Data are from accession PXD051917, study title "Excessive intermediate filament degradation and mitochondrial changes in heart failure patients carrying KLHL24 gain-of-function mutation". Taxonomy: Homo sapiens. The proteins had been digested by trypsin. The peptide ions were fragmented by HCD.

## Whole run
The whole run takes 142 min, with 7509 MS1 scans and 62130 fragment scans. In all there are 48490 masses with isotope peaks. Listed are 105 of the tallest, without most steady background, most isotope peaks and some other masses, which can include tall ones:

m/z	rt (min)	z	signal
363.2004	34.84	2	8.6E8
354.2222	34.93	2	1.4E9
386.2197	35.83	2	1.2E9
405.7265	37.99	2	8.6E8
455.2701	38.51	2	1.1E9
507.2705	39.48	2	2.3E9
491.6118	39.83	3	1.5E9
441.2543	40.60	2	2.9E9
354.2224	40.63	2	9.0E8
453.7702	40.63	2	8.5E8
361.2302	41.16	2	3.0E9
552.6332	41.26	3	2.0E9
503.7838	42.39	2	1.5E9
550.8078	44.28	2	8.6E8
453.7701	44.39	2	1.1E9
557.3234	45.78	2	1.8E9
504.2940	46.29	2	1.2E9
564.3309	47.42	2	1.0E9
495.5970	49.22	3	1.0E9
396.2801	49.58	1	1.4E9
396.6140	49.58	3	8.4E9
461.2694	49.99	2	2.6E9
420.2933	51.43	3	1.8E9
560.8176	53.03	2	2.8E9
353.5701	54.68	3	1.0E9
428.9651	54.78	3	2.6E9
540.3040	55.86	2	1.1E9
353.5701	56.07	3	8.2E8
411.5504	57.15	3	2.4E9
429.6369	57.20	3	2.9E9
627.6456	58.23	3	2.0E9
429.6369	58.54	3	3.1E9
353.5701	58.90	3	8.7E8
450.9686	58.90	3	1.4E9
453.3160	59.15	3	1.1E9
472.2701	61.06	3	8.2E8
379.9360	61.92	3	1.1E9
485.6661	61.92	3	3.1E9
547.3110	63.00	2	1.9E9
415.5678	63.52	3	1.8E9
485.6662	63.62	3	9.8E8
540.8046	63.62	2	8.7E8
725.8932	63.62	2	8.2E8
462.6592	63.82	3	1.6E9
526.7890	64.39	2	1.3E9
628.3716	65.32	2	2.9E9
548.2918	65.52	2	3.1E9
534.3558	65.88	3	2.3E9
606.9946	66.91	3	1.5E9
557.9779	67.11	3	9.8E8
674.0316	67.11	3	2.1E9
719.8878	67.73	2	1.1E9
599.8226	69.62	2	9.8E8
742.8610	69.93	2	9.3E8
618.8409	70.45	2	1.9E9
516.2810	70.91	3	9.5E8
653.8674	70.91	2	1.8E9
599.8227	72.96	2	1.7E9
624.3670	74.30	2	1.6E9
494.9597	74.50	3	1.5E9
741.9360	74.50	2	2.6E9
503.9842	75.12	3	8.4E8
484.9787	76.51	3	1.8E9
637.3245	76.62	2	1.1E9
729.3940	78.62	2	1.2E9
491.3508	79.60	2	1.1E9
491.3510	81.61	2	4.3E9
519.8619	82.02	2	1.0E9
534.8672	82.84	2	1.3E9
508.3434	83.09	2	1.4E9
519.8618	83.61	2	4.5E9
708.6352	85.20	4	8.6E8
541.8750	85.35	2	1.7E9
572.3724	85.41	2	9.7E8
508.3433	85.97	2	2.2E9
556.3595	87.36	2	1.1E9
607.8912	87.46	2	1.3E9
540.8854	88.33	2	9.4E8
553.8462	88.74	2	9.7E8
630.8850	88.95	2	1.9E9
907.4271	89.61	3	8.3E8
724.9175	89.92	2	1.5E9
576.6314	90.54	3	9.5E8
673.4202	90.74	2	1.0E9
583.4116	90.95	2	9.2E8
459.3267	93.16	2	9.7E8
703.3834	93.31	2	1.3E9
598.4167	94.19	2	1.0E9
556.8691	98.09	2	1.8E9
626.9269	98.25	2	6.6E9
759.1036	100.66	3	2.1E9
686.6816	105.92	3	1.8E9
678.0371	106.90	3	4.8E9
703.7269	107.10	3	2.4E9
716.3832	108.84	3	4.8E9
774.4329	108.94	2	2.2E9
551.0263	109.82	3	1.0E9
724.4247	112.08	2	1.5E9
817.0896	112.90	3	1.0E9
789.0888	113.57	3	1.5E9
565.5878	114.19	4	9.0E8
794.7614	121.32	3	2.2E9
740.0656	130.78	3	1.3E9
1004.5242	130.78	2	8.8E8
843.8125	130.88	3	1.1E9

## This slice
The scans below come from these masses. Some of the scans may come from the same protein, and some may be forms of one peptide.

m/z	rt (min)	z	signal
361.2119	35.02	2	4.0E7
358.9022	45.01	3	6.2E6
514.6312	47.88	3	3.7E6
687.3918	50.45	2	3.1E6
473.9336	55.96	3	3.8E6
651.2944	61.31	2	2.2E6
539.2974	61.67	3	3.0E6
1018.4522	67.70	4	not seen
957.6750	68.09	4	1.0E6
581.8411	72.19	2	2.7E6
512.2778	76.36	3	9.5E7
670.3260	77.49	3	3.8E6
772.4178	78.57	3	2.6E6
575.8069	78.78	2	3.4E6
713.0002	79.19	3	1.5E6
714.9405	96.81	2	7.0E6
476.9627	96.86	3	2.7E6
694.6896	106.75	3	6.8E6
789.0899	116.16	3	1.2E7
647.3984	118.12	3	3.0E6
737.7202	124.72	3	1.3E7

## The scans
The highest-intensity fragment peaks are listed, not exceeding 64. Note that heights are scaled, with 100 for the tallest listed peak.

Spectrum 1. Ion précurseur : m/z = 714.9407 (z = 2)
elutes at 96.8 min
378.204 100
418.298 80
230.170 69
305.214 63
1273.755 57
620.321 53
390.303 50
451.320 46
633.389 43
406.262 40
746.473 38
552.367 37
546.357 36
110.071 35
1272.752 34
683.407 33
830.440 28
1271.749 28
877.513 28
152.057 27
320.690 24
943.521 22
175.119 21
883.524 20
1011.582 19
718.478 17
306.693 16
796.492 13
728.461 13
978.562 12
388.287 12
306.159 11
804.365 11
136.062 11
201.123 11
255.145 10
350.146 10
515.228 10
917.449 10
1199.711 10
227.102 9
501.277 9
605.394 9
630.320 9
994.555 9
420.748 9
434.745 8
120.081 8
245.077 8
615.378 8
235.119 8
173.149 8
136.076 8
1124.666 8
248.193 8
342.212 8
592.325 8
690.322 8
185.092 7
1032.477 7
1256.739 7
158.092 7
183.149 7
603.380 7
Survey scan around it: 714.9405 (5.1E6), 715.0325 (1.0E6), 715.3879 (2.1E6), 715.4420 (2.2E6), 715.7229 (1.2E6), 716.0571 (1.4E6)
Interpretation: [+304.2071]-IQSLMTK[+304.2071]
Certainty: secure
Peak identities: [(305.214, "intact tag"), (390.303, "a1"), (418.298, "b1"), (451.320, "y1"), (546.357, "b2"), (552.367, "y2"), (605.394, "a3"), (615.378, "b3-H2O"), (633.389, "b3"), (683.407, "y3"), (718.478, "a4"), (728.461, "b4-H2O"), (746.473, "b4"), (796.492, "y4"), (877.513, "b5"), (883.524, "y5"), (978.562, "b6"), (994.555, "y6-NH3"), (1011.582, "y6")]

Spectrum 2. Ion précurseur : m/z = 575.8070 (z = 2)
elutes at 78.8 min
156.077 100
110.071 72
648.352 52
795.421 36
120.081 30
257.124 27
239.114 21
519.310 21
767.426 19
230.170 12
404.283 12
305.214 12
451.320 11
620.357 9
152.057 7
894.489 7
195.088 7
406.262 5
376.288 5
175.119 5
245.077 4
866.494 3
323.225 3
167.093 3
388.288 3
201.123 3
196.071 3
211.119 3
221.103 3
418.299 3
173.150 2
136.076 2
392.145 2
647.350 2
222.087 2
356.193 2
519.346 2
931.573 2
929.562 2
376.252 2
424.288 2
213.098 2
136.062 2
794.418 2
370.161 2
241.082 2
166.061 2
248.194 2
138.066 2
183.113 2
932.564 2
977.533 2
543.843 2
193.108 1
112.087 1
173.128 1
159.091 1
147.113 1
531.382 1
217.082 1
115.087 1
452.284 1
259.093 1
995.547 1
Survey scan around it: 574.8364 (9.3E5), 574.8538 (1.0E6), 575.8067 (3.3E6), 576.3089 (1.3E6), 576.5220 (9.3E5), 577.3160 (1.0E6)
Interpretation: [+304.2071]-VDEFVTH
Certainty: secure
Peak identities: [(110.071, "immonium H"), (120.081, "immonium F"), (138.066, "y1-H2O"), (156.077, "y1"), (173.128, "int VT-CO"), (183.113, "int VT-H2O"), (201.123, "int VT"), (217.082, "int DE-CO"), (239.114, "y2-H2O"), (245.077, "int DE"), (257.124, "y2"), (305.214, "intact tag"), (356.193, "y3"), (376.288, "a1"), (392.145, "int DEF"), (404.283, "b1"), (519.310, "b2"), (620.357, "a3"), (648.352, "b3"), (767.426, "a4"), (795.421, "b4"), (866.494, "a5"), (894.489, "b5"), (977.533, "b6-H2O")]

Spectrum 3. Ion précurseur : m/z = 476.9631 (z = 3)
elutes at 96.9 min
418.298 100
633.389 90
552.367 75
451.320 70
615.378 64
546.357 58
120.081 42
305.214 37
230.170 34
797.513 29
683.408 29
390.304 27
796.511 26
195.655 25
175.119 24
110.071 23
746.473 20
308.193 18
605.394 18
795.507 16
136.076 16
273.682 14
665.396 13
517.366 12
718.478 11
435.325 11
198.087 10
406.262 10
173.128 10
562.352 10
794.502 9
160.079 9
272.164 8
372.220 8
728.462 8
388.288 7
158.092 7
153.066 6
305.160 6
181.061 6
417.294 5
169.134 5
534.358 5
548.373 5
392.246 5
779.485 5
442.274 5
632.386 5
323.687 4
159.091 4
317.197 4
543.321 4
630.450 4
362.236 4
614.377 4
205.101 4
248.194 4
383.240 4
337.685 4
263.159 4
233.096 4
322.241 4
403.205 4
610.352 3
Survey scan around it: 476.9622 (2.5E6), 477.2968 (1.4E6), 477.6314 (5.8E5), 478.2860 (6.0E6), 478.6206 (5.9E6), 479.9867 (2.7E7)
Same neutral mass as scan 1, in a different charge state and at about the same time. Shared peaks include that scan's b1, b2, b3, b4, y1, y2 and y3.
Interpretation: [+304.2071]-IQSLMTK[+304.2071]
Certainty: secure
Peak identities: [(205.101, "int MT-CO"), (233.096, "int MT"), (305.214, "intact tag"), (390.304, "a1"), (418.298, "b1"), (451.320, "y1"), (534.358, "y2-H2O"), (546.357, "b2"), (552.367, "y2"), (605.394, "a3"), (615.378, "b3-H2O"), (633.389, "b3"), (665.396, "y3-H2O"), (683.408, "y3"), (718.478, "a4"), (728.462, "b4-H2O"), (746.473, "b4")]

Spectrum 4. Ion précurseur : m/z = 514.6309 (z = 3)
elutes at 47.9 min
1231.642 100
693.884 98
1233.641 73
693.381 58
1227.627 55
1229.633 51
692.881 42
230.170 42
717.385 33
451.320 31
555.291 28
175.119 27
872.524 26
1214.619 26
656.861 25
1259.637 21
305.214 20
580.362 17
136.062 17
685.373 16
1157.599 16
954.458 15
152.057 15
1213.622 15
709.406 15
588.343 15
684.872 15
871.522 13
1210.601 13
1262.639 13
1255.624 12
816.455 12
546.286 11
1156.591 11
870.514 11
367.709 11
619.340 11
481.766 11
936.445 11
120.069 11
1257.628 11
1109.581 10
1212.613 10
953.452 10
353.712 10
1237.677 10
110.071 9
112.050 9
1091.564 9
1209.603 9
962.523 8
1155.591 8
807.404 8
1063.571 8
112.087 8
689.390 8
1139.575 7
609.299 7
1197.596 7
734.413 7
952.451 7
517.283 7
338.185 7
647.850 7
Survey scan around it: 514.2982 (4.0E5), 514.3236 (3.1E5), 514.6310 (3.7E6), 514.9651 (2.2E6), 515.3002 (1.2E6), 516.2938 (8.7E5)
Interpretation: [+304.2071]-SRGEVEEK[+304.2071]
Certainty: probable
Peak identities: [(112.087, "immonium R-NH3"), (305.214, "intact tag"), (367.709, "b4^2"), (451.320, "y1"), (481.766, "b6^2"), (546.286, "b7^2"), (580.362, "y2"), (588.343, "b3-NH3"), (709.406, "y3"), (717.385, "b4-NH3"), (734.413, "b4"), (816.455, "b5-NH3"), (962.523, "b6"), (1063.571, "a7"), (1091.564, "b7")]

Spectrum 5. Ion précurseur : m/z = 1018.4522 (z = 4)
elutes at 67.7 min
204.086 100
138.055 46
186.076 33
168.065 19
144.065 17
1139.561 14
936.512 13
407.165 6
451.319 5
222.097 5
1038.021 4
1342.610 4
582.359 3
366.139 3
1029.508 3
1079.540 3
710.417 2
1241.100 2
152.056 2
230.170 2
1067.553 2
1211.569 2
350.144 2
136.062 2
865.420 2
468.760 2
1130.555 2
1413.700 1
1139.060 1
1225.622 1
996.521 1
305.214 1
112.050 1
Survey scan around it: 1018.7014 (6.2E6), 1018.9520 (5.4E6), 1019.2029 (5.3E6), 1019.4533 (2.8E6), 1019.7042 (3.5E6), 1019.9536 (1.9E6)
Interpretation: [+304.2071]-GANDSTSAMPEQMK[+304.2071] carrying about 1996 Da of N-glycan of unsettled composition
Certainty: probable
Peak identities: [(138.055, "ox HexNAc fragment"), (144.065, "ox HexNAc fragment"), (168.065, "ox HexNAc-2H2O"), (186.076, "ox HexNAc-H2O"), (204.086, "ox HexNAc"), (305.214, "intact tag"), (366.139, "ox HexHexNAc"), (451.319, "y1"), (468.760, "y5^2"), (582.359, "y2"), (710.417, "y3"), (936.512, "y5"), (1038.021, "Y0^2"), (1067.553, "y6"), (1139.561, "Y1^2"), (1225.622, "y8"), (1241.100, "Y2^2"), (1413.700, "y10")]

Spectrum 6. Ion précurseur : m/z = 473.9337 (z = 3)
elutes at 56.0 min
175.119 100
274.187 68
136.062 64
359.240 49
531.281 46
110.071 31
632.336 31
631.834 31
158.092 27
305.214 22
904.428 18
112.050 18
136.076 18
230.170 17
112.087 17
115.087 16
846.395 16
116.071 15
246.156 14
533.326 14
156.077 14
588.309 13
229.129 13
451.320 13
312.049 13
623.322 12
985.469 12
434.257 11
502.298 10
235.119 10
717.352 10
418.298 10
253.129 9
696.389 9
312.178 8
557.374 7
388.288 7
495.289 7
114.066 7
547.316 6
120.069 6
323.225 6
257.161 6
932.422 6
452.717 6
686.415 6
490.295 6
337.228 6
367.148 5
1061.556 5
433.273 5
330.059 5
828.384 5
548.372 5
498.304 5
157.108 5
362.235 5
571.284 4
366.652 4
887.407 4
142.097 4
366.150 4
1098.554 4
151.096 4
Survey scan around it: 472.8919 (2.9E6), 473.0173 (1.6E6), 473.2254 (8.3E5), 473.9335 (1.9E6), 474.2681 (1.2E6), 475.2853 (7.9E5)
Interpretation: [+304.2071]-LREENDIAR
Certainty: secure
Peak identities: [(112.087, "immonium R-NH3"), (157.108, "y1-H2O"), (158.092, "y1-NH3"), (175.119, "y1"), (229.129, "y2-NH3"), (246.156, "y2"), (305.214, "intact tag"), (359.240, "y3"), (418.298, "b1"), (531.281, "b6^2"), (557.374, "b2-NH3"), (571.284, "y5-NH3"), (588.309, "y5"), (686.415, "b3-NH3"), (717.352, "y6"), (828.384, "y7-H2O"), (846.395, "y7"), (985.469, "y8-NH3"), (1061.556, "b6")]

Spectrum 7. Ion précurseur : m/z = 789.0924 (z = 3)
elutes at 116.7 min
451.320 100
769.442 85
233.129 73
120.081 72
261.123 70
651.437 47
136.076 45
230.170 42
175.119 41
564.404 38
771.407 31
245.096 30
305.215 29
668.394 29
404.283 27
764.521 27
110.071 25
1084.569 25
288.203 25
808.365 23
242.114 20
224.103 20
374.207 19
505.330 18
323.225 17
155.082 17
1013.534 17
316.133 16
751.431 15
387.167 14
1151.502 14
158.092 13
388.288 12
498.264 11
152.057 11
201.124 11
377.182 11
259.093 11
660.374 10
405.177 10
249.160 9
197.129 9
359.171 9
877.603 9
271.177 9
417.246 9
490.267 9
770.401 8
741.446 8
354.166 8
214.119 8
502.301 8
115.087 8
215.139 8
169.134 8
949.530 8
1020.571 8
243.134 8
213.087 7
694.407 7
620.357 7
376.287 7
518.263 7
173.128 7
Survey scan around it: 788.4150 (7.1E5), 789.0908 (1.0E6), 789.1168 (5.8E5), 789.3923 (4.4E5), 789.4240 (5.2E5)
Interpretation: none found
Several fragments fit a peptide of similar m/z: [+304.2071]-VTYTPM[+15.9949]APGSYLISIK[+304.2071]/3 at m/z 789.11, with y1 451.320, b2 505.330, y2 564.404, y3 651.437, b3 668.394, y4 764.521, b4 769.442, y5 877.603, b6 1013.534, b7 1084.569

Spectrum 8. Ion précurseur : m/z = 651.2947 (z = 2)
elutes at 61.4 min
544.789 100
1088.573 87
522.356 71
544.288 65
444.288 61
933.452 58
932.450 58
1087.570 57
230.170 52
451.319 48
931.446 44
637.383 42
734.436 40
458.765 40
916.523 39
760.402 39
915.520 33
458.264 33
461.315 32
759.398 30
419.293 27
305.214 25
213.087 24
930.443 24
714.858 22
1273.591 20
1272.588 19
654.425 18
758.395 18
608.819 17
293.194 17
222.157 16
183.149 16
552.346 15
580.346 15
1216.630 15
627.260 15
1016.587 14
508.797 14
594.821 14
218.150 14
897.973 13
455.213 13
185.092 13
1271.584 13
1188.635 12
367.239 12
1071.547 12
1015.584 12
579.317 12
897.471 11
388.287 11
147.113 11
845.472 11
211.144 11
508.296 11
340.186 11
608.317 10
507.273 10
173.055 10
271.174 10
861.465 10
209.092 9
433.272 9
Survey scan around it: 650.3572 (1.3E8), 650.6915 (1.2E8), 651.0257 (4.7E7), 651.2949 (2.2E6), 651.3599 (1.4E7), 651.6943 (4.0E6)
Interpretation: no peptide assigned

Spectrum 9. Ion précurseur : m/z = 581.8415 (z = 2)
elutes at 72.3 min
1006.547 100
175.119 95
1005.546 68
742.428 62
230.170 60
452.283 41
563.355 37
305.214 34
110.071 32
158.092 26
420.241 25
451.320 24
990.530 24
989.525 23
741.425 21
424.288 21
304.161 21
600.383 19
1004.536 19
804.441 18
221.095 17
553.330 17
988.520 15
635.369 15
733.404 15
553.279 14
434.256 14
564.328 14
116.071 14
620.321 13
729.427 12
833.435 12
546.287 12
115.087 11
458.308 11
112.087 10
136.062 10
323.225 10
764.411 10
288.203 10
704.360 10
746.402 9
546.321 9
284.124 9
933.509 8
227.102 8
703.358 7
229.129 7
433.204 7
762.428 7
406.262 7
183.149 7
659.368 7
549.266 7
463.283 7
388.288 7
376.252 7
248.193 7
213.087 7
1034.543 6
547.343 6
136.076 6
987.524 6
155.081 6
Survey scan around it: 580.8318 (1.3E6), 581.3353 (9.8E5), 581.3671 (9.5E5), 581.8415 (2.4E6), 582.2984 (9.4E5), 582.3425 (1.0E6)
Interpretation: [+304.2071]-EEGLALAR
Certainty: secure
Peak identities: [(112.087, "immonium R-NH3"), (158.092, "y1-NH3"), (175.119, "y1"), (229.129, "y2-NH3"), (305.214, "intact tag"), (406.262, "a1"), (434.256, "b1"), (600.383, "y6"), (620.321, "b3"), (729.427, "y7"), (733.404, "b4"), (804.441, "b5")]

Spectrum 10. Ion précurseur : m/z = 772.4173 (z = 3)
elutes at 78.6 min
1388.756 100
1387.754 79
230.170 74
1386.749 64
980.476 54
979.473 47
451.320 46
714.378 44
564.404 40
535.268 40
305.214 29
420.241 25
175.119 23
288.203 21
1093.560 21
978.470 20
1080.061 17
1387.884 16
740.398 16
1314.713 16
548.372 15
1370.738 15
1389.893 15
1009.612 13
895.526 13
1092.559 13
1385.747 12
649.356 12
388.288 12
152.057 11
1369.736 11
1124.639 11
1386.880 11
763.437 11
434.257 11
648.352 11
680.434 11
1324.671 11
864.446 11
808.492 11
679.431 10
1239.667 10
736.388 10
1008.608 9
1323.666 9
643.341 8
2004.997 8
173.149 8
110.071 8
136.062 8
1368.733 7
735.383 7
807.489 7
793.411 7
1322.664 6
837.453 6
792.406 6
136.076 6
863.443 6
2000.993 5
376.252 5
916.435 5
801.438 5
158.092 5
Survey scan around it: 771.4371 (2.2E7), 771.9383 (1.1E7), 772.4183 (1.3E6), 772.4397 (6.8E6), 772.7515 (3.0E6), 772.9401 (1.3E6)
Interpretation: [+304.2071]-ELK[+304.2071]EQYSDAPEEIR
Certainty: probable
Peak identities: [(136.076, "immonium Y"), (158.092, "y1-NH3"), (175.119, "y1"), (288.203, "y2"), (305.214, "intact tag"), (434.257, "b1"), (643.341, "y5"), (714.378, "y6"), (801.438, "b8^2"), (916.435, "y8")]
Apparently also in the isolation window: [+304.2071]-DDLSGADIK[+304.2071]/2 at m/z 771.44, with y1 451.320, b2 535.268, y2 564.404, b3 648.352, y3 679.431, b4 735.383, b5 792.406, y5 807.489, b6 863.443, b7 978.470

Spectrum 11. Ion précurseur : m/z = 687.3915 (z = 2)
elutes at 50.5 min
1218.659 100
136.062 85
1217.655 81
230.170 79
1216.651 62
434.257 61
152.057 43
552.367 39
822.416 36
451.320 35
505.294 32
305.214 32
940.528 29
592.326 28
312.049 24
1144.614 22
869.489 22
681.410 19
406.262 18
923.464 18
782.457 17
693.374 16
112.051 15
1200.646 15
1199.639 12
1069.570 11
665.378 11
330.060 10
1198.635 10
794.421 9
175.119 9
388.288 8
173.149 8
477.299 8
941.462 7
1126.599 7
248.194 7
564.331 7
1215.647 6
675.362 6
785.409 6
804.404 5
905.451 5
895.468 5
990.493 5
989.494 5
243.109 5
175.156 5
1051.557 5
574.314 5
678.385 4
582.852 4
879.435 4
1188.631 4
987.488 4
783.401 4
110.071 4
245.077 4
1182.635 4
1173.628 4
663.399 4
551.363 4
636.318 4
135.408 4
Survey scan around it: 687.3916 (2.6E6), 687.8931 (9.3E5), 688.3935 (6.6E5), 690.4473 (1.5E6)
Interpretation: [+304.2071]-EASTETK[+304.2071]
Certainty: secure
Peak identities: [(305.214, "intact tag"), (406.262, "a1"), (434.257, "b1"), (451.320, "y1"), (477.299, "a2"), (505.294, "b2"), (552.367, "y2"), (564.331, "a3"), (574.314, "b3-H2O"), (592.326, "b3"), (663.399, "y3-H2O"), (665.378, "a4"), (675.362, "b4-H2O"), (678.385, "precursor-H2O^2"), (681.410, "y3"), (693.374, "b4"), (782.457, "y4"), (794.421, "a5"), (804.404, "b5-H2O"), (822.416, "b5"), (869.489, "y5"), (895.468, "a6"), (905.451, "b6-H2O"), (923.464, "b6"), (940.528, "y6")]

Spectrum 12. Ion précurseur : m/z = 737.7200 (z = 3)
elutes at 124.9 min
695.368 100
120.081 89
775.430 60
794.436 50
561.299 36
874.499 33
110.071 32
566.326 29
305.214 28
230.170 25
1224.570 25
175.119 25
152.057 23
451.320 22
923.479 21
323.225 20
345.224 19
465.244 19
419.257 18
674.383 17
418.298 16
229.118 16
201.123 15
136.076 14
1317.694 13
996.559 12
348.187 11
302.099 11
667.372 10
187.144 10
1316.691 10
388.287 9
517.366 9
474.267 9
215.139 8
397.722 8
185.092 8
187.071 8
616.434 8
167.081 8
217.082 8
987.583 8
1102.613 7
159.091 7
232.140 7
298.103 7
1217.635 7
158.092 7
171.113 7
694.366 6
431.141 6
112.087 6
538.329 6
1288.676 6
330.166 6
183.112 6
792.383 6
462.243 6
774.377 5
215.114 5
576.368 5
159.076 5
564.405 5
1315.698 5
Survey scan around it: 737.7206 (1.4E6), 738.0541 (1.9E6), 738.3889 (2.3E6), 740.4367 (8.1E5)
Interpretation: [+304.2071]-NFEVEADDLVTISELGR
Certainty: secure
Peak identities: [(112.087, "immonium R-NH3"), (120.081, "immonium F"), (158.092, "y1-NH3"), (159.076, "int AD-CO"), (171.113, "int LG"), (175.119, "y1"), (183.112, "int VT-H2O"), (187.071, "int AD"), (187.144, "int TI-CO"), (201.123, "int VT"), (215.114, "y2-NH3"), (215.139, "int TI"), (217.082, "int SE"), (229.118, "int EV"), (232.140, "y2"), (302.099, "int ADD"), (305.214, "intact tag"), (330.166, "int ISE"), (345.224, "y3"), (419.257, "b1"), (431.141, "int EADD"), (474.267, "y4"), (538.329, "a2"), (561.299, "y5"), (566.326, "b2"), (667.372, "a3"), (674.383, "y6"), (695.368, "b3"), (775.430, "y7"), (794.436, "b4"), (874.499, "y8"), (923.479, "b5"), (987.583, "y9"), (1102.613, "y10"), (1217.635, "y11"), (1224.570, "b8"), (1288.676, "y12")]

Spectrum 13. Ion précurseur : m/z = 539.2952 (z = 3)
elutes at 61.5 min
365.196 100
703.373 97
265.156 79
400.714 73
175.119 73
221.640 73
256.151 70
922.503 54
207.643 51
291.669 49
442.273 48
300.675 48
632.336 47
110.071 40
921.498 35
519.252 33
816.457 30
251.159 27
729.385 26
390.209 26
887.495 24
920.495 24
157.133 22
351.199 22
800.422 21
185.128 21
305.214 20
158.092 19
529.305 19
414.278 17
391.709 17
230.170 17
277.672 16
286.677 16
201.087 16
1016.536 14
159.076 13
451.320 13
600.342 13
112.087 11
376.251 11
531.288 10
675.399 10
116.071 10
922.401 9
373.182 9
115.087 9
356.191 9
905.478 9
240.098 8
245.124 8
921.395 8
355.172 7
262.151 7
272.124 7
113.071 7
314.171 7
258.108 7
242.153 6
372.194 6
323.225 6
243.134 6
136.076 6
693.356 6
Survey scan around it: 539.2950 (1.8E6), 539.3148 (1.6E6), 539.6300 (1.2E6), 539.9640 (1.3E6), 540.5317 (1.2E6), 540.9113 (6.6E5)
Interpretation: [+304.2071]-HSAEAIALEQSR
Certainty: secure
Peak identities: [(110.071, "immonium H"), (112.087, "immonium R-NH3"), (157.133, "int AI-CO"), (158.092, "y1-NH3"), (159.076, "int SA"), (175.119, "y1"), (185.128, "int AI"), (201.087, "int AE"), (221.640, "b1^2"), (240.098, "int EQ-H2O"), (243.134, "int LE"), (245.124, "y2-NH3"), (256.151, "b2-H2O^2"), (258.108, "int EQ"), (262.151, "y2"), (265.156, "b2^2"), (272.124, "int AEA"), (291.669, "b3-H2O^2"), (300.675, "b3^2"), (305.214, "intact tag"), (314.171, "int EAI"), (356.191, "b4-H2O^2"), (365.196, "b4^2"), (373.182, "y3-NH3"), (390.209, "y3"), (391.709, "b5-H2O^2"), (400.714, "b5^2"), (414.278, "a1"), (442.273, "b1"), (519.252, "y4"), (529.305, "b2"), (600.342, "b3"), (632.336, "y5"), (703.373, "y6"), (729.385, "b4"), (800.422, "b5"), (816.457, "y7"), (887.495, "y8"), (1016.536, "y9")]

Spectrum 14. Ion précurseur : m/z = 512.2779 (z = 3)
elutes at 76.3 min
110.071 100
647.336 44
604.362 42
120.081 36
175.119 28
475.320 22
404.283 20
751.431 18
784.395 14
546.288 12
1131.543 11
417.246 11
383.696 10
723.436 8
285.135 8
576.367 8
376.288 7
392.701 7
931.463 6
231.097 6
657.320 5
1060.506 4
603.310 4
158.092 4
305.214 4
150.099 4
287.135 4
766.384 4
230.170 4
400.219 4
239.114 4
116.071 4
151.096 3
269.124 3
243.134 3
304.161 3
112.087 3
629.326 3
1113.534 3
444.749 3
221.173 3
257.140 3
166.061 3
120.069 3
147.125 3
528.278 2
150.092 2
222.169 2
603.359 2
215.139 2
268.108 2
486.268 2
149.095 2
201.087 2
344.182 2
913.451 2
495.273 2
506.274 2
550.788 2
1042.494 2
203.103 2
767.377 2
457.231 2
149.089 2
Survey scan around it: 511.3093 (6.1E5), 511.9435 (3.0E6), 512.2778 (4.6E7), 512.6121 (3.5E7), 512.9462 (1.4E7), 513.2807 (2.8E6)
Interpretation: [+304.2071]-VAEFHTELER
Certainty: secure
Peak identities: [(110.071, "immonium H"), (112.087, "immonium R-NH3"), (120.081, "immonium F"), (158.092, "y1-NH3"), (175.119, "y1"), (201.087, "int AE"), (203.103, "int TE-CO"), (215.139, "int EL-CO"), (231.097, "int TE"), (239.114, "int HT"), (243.134, "int EL"), (257.140, "int FH-CO"), (285.135, "int FH"), (287.135, "y2-NH3"), (304.161, "y2"), (305.214, "intact tag"), (344.182, "int TEL"), (376.288, "a1"), (383.696, "y6-H2O^2"), (392.701, "y6^2"), (400.219, "y3-NH3"), (404.283, "b1"), (417.246, "y3"), (444.749, "b5^2"), (457.231, "y7-H2O^2"), (475.320, "b2"), (486.268, "b6-H2O^2"), (495.273, "b6^2"), (506.274, "precursor-H2O^3"), (528.278, "y4-H2O"), (546.288, "y4"), (550.788, "b7-H2O^2"), (576.367, "a3"), (604.362, "b3"), (629.326, "y5-H2O"), (647.336, "y5"), (723.436, "a4"), (751.431, "b4"), (766.384, "y6-H2O"), (784.395, "y6"), (913.451, "y7-H2O"), (931.463, "y7"), (1042.494, "y8-H2O"), (1060.506, "y8"), (1113.534, "y9-H2O"), (1131.543, "y9")]

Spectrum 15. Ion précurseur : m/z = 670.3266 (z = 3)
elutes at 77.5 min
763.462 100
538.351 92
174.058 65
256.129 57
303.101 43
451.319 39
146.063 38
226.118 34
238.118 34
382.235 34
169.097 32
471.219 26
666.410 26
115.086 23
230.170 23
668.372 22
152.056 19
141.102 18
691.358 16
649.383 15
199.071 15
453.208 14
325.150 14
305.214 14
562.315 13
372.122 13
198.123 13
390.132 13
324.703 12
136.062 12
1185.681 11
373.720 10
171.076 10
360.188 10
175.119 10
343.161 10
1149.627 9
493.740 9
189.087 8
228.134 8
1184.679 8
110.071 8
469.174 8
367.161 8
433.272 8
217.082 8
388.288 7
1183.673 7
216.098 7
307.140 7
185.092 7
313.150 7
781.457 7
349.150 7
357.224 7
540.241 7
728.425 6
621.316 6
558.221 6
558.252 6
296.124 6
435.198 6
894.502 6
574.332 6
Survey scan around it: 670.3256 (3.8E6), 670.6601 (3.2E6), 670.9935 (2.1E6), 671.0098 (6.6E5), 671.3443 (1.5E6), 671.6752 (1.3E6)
Interpretation: [+42.0106]-MESPASSQPASMPQSK[+304.2071]
Certainty: secure
Peak identities: [(141.102, "int PA-CO"), (146.063, "a1"), (169.097, "int PA"), (174.058, "b1"), (185.092, "int SP"), (189.087, "int ES-CO"), (198.123, "int QP-CO"), (199.071, "int ES-H2O"), (216.098, "int SQ"), (217.082, "int ES"), (226.118, "int QP"), (238.118, "int SPA-H2O"), (256.129, "int SPA"), (303.101, "b2"), (305.214, "intact tag"), (313.150, "int SQP"), (324.703, "y3-H2O^2"), (343.161, "int SPAS"), (372.122, "b3-H2O"), (373.720, "y4-NH3^2"), (382.235, "y4^2"), (390.132, "b3"), (451.319, "y1"), (469.174, "b4-H2O"), (471.219, "int PASSQ"), (538.351, "y2"), (558.221, "b5"), (649.383, "y3-NH3"), (666.410, "y3"), (763.462, "y4"), (894.502, "y5"), (1149.627, "y8")]

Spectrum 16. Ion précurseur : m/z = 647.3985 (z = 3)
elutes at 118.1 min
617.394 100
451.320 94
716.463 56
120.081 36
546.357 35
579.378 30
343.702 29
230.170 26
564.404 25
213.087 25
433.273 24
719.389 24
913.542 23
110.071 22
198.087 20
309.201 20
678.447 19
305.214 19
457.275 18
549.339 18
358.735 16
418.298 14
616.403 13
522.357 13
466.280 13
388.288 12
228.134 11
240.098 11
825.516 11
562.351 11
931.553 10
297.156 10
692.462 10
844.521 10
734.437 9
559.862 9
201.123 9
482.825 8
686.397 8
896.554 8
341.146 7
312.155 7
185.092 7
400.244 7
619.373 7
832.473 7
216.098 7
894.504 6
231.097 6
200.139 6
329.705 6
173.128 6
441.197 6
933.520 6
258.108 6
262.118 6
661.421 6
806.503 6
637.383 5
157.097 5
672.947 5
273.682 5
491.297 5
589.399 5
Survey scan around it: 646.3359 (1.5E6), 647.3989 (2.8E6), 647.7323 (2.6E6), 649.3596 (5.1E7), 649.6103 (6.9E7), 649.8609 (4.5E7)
Interpretation: [+304.2071]-QLAVQSLAFNLK[+304.2071]
Certainty: secure
Peak identities: [(120.081, "immonium F"), (173.128, "int SL-CO"), (198.087, "int QS-H2O"), (200.139, "int VQ-CO"), (201.123, "int SL"), (216.098, "int QS"), (228.134, "int VQ"), (262.118, "int FN"), (305.214, "intact tag"), (433.273, "b1"), (451.320, "y1"), (546.357, "b2"), (564.404, "y2"), (589.399, "a3"), (617.394, "b3"), (661.421, "y3-NH3"), (678.447, "y3"), (716.463, "b4"), (825.516, "y4"), (844.521, "b5"), (896.554, "y5"), (913.542, "b6-H2O"), (931.553, "b6")]

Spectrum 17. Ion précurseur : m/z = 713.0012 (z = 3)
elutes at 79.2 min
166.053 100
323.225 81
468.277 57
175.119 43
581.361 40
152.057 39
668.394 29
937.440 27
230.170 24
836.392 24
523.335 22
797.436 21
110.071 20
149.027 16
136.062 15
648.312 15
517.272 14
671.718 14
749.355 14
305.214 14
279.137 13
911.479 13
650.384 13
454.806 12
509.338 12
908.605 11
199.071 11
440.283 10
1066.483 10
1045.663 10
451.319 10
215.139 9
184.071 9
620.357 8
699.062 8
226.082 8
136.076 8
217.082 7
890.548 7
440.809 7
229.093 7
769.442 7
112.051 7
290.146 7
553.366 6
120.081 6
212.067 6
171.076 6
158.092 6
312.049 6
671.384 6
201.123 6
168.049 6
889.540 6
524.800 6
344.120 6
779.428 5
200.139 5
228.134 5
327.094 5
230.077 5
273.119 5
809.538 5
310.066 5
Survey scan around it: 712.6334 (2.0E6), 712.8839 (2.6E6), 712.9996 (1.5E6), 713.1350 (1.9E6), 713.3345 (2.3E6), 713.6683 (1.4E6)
Interpretation: [+304.2071]-YISENC[+57.0215]ETSTMNIDR
Certainty: secure
Peak identities: [(136.076, "immonium Y"), (158.092, "y1-NH3"), (175.119, "y1"), (273.119, "y2-NH3"), (290.146, "y2"), (305.214, "intact tag"), (440.283, "a1"), (468.277, "b1"), (517.272, "y4"), (553.366, "a2"), (581.361, "b2"), (648.312, "y5"), (650.384, "b3-H2O"), (668.394, "b3"), (749.355, "y6"), (769.442, "a4"), (779.428, "b4-H2O"), (797.436, "b4"), (836.392, "y7"), (911.479, "b5"), (937.440, "y8"), (1066.483, "y9")]

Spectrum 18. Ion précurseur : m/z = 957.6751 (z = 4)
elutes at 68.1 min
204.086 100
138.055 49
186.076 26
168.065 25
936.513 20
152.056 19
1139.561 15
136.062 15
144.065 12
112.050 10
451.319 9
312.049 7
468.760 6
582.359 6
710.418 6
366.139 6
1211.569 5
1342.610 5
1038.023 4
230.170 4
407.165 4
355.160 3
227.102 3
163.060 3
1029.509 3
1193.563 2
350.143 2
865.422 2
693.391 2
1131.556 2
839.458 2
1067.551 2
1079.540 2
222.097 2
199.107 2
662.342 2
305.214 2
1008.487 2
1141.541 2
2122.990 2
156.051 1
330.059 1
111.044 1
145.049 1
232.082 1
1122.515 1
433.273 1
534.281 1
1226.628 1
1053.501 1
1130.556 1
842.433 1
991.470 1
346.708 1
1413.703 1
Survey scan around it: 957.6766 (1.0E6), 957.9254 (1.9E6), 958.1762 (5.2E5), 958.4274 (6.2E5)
Interpretation: [+304.2071]-GANDSTSAMPEQMK[+304.2071] carrying about 1753 Da of N-glycan of unsettled composition
Certainty: probable
Peak identities: [(138.055, "ox HexNAc fragment"), (144.065, "ox HexNAc fragment"), (168.065, "ox HexNAc-2H2O"), (186.076, "ox HexNAc-H2O"), (199.107, "int PE-CO"), (204.086, "ox HexNAc"), (227.102, "int PE"), (305.214, "intact tag"), (355.160, "int PEQ"), (366.139, "ox HexHexNAc"), (433.273, "b2"), (451.319, "y1"), (468.760, "y5^2"), (534.281, "y6^2"), (582.359, "y2"), (662.342, "b4"), (693.391, "y3-NH3"), (710.418, "y3"), (839.458, "y4"), (936.513, "y5"), (991.470, "b8-NH3"), (1008.487, "b8"), (1038.023, "Y0^2"), (1067.551, "y6"), (1139.561, "Y1^2"), (1413.703, "y10")]

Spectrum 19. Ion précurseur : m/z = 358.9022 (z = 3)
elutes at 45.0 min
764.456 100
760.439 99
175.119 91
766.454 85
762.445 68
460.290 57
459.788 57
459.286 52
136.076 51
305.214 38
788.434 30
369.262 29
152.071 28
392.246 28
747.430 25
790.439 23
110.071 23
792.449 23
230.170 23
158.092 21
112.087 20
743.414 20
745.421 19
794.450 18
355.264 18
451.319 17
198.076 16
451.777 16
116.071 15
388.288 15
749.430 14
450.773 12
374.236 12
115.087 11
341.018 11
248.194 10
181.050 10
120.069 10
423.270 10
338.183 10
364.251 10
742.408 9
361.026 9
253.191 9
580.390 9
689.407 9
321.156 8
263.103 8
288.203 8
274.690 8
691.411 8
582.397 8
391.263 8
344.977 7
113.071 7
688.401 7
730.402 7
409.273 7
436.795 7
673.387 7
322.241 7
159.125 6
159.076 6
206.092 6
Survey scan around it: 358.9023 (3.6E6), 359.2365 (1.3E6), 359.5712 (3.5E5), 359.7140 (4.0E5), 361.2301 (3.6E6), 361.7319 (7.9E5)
Interpretation: unidentified

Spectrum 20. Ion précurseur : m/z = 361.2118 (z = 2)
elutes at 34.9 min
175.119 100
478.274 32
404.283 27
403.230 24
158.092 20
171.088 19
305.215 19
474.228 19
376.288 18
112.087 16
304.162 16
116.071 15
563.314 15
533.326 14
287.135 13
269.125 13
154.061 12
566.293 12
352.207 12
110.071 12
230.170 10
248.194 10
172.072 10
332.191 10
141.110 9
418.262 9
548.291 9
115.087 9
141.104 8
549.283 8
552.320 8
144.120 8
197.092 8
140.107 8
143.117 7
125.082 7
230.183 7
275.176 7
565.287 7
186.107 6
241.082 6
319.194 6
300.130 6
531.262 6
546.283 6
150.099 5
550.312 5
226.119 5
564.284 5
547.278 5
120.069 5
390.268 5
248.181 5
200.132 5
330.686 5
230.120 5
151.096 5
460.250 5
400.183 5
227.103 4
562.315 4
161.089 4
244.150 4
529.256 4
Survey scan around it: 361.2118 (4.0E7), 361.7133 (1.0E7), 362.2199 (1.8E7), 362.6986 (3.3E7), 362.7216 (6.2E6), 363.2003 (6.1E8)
Interpretation: none found

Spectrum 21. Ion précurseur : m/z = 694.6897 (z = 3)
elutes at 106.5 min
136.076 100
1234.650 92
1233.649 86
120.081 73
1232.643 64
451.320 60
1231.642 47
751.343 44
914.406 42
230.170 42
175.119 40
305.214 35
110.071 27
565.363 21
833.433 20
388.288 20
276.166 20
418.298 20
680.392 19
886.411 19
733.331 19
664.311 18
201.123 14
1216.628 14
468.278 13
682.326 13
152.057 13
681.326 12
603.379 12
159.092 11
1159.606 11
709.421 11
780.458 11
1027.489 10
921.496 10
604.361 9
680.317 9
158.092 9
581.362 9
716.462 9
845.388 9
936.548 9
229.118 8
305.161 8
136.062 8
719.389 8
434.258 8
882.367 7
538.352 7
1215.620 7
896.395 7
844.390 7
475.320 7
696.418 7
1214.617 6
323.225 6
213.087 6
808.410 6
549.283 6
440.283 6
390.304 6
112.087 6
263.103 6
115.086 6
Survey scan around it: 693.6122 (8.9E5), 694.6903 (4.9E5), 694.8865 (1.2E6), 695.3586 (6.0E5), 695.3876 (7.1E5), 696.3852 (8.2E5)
Interpretation: [+304.2071]-EDDSYLFDLDNK[+304.2071]
Certainty: secure
Peak identities: [(120.081, "immonium F"), (136.076, "immonium Y"), (305.214, "intact tag"), (434.258, "b1"), (451.320, "y1"), (549.283, "b2"), (565.363, "y2"), (664.311, "b3"), (680.392, "y3"), (733.331, "b4-H2O"), (751.343, "b4"), (886.411, "a5"), (896.395, "b5-H2O"), (914.406, "b5"), (1027.489, "b6")]
Apparently also in the isolation window: [+304.2071]-YLQAVGMFR/2 at m/z 694.89, with y1 175.119, b2 581.362, b3 709.421, b4 780.458, y7 808.410, y8 921.496, b6 936.548

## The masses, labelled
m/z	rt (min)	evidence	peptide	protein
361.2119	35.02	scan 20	unassigned	-
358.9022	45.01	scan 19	unassigned	-
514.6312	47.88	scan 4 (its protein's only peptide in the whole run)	[+304.2071]-SRGEVEEK[+304.2071]	PRPF38B (rests on one peptide)
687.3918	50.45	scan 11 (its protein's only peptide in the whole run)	[+304.2071]-EASTETK[+304.2071]	KRR1 (rests on one peptide)
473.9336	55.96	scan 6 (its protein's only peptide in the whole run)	[+304.2071]-LREENDIAR	CEP55 (rests on one peptide)
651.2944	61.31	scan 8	unassigned	-
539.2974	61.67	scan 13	[+304.2071]-HSAEAIALEQSR	EHMT2
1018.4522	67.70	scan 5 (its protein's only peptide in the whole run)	[+304.2071]-GANDSTSAMPEQMK[+304.2071] with an N-glycan of about 1996 Da, composition not settled	PRSS23 (rests on one peptide)
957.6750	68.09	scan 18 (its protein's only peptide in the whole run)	[+304.2071]-GANDSTSAMPEQMK[+304.2071] carrying about 1753 Da of N-glycan of unsettled composition	PRSS23 (rests on one peptide)
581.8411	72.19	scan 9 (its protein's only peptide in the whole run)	[+304.2071]-EEGLALAR	RIT1 (rests on one peptide)
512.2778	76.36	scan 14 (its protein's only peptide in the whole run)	[+304.2071]-VAEFHTELER	PSMD8 (rests on one peptide)
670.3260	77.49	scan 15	[+42.0106]-MESPASSQPASMPQSK[+304.2071]	MAP2K3
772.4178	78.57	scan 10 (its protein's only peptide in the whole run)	[+304.2071]-ELK[+304.2071]EQYSDAPEEIR	NGDN (rests on one peptide)
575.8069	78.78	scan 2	[+304.2071]-VDEFVTH	ADH5
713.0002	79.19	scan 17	[+304.2071]-YISENC[+57.0215]ETSTMNIDR	EHMT2
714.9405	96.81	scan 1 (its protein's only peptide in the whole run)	[+304.2071]-IQSLMTK[+304.2071]	CCDC93 (rests on one peptide)
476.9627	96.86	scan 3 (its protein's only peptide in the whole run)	[+304.2071]-IQSLMTK[+304.2071]	CCDC93 (rests on one peptide)
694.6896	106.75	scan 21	[+304.2071]-EDDSYLFDLDNK[+304.2071]	EHMT2
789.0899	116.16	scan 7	unassigned	-
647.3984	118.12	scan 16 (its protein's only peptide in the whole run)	[+304.2071]-QLAVQSLAFNLK[+304.2071]	UBE2J2 (rests on one peptide)
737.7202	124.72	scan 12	[+304.2071]-NFEVEADDLVTISELGR	MAP2K3

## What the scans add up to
- Scans 12 and 15: 2 peptides of Dual specificity mitogen-activated protein kinase kinase 3 (MAP2K3, P46734). These scans cover residues 1-16 and 56-72 of its 347 residues.
- Scans 13, 17 and 21: 3 peptides of Histone-lysine N-methyltransferase EHMT2 (EHMT2, Q96KQ7). These scans cover residues 952-966, 1081-1092 and 1177-1188 of its 1210 residues.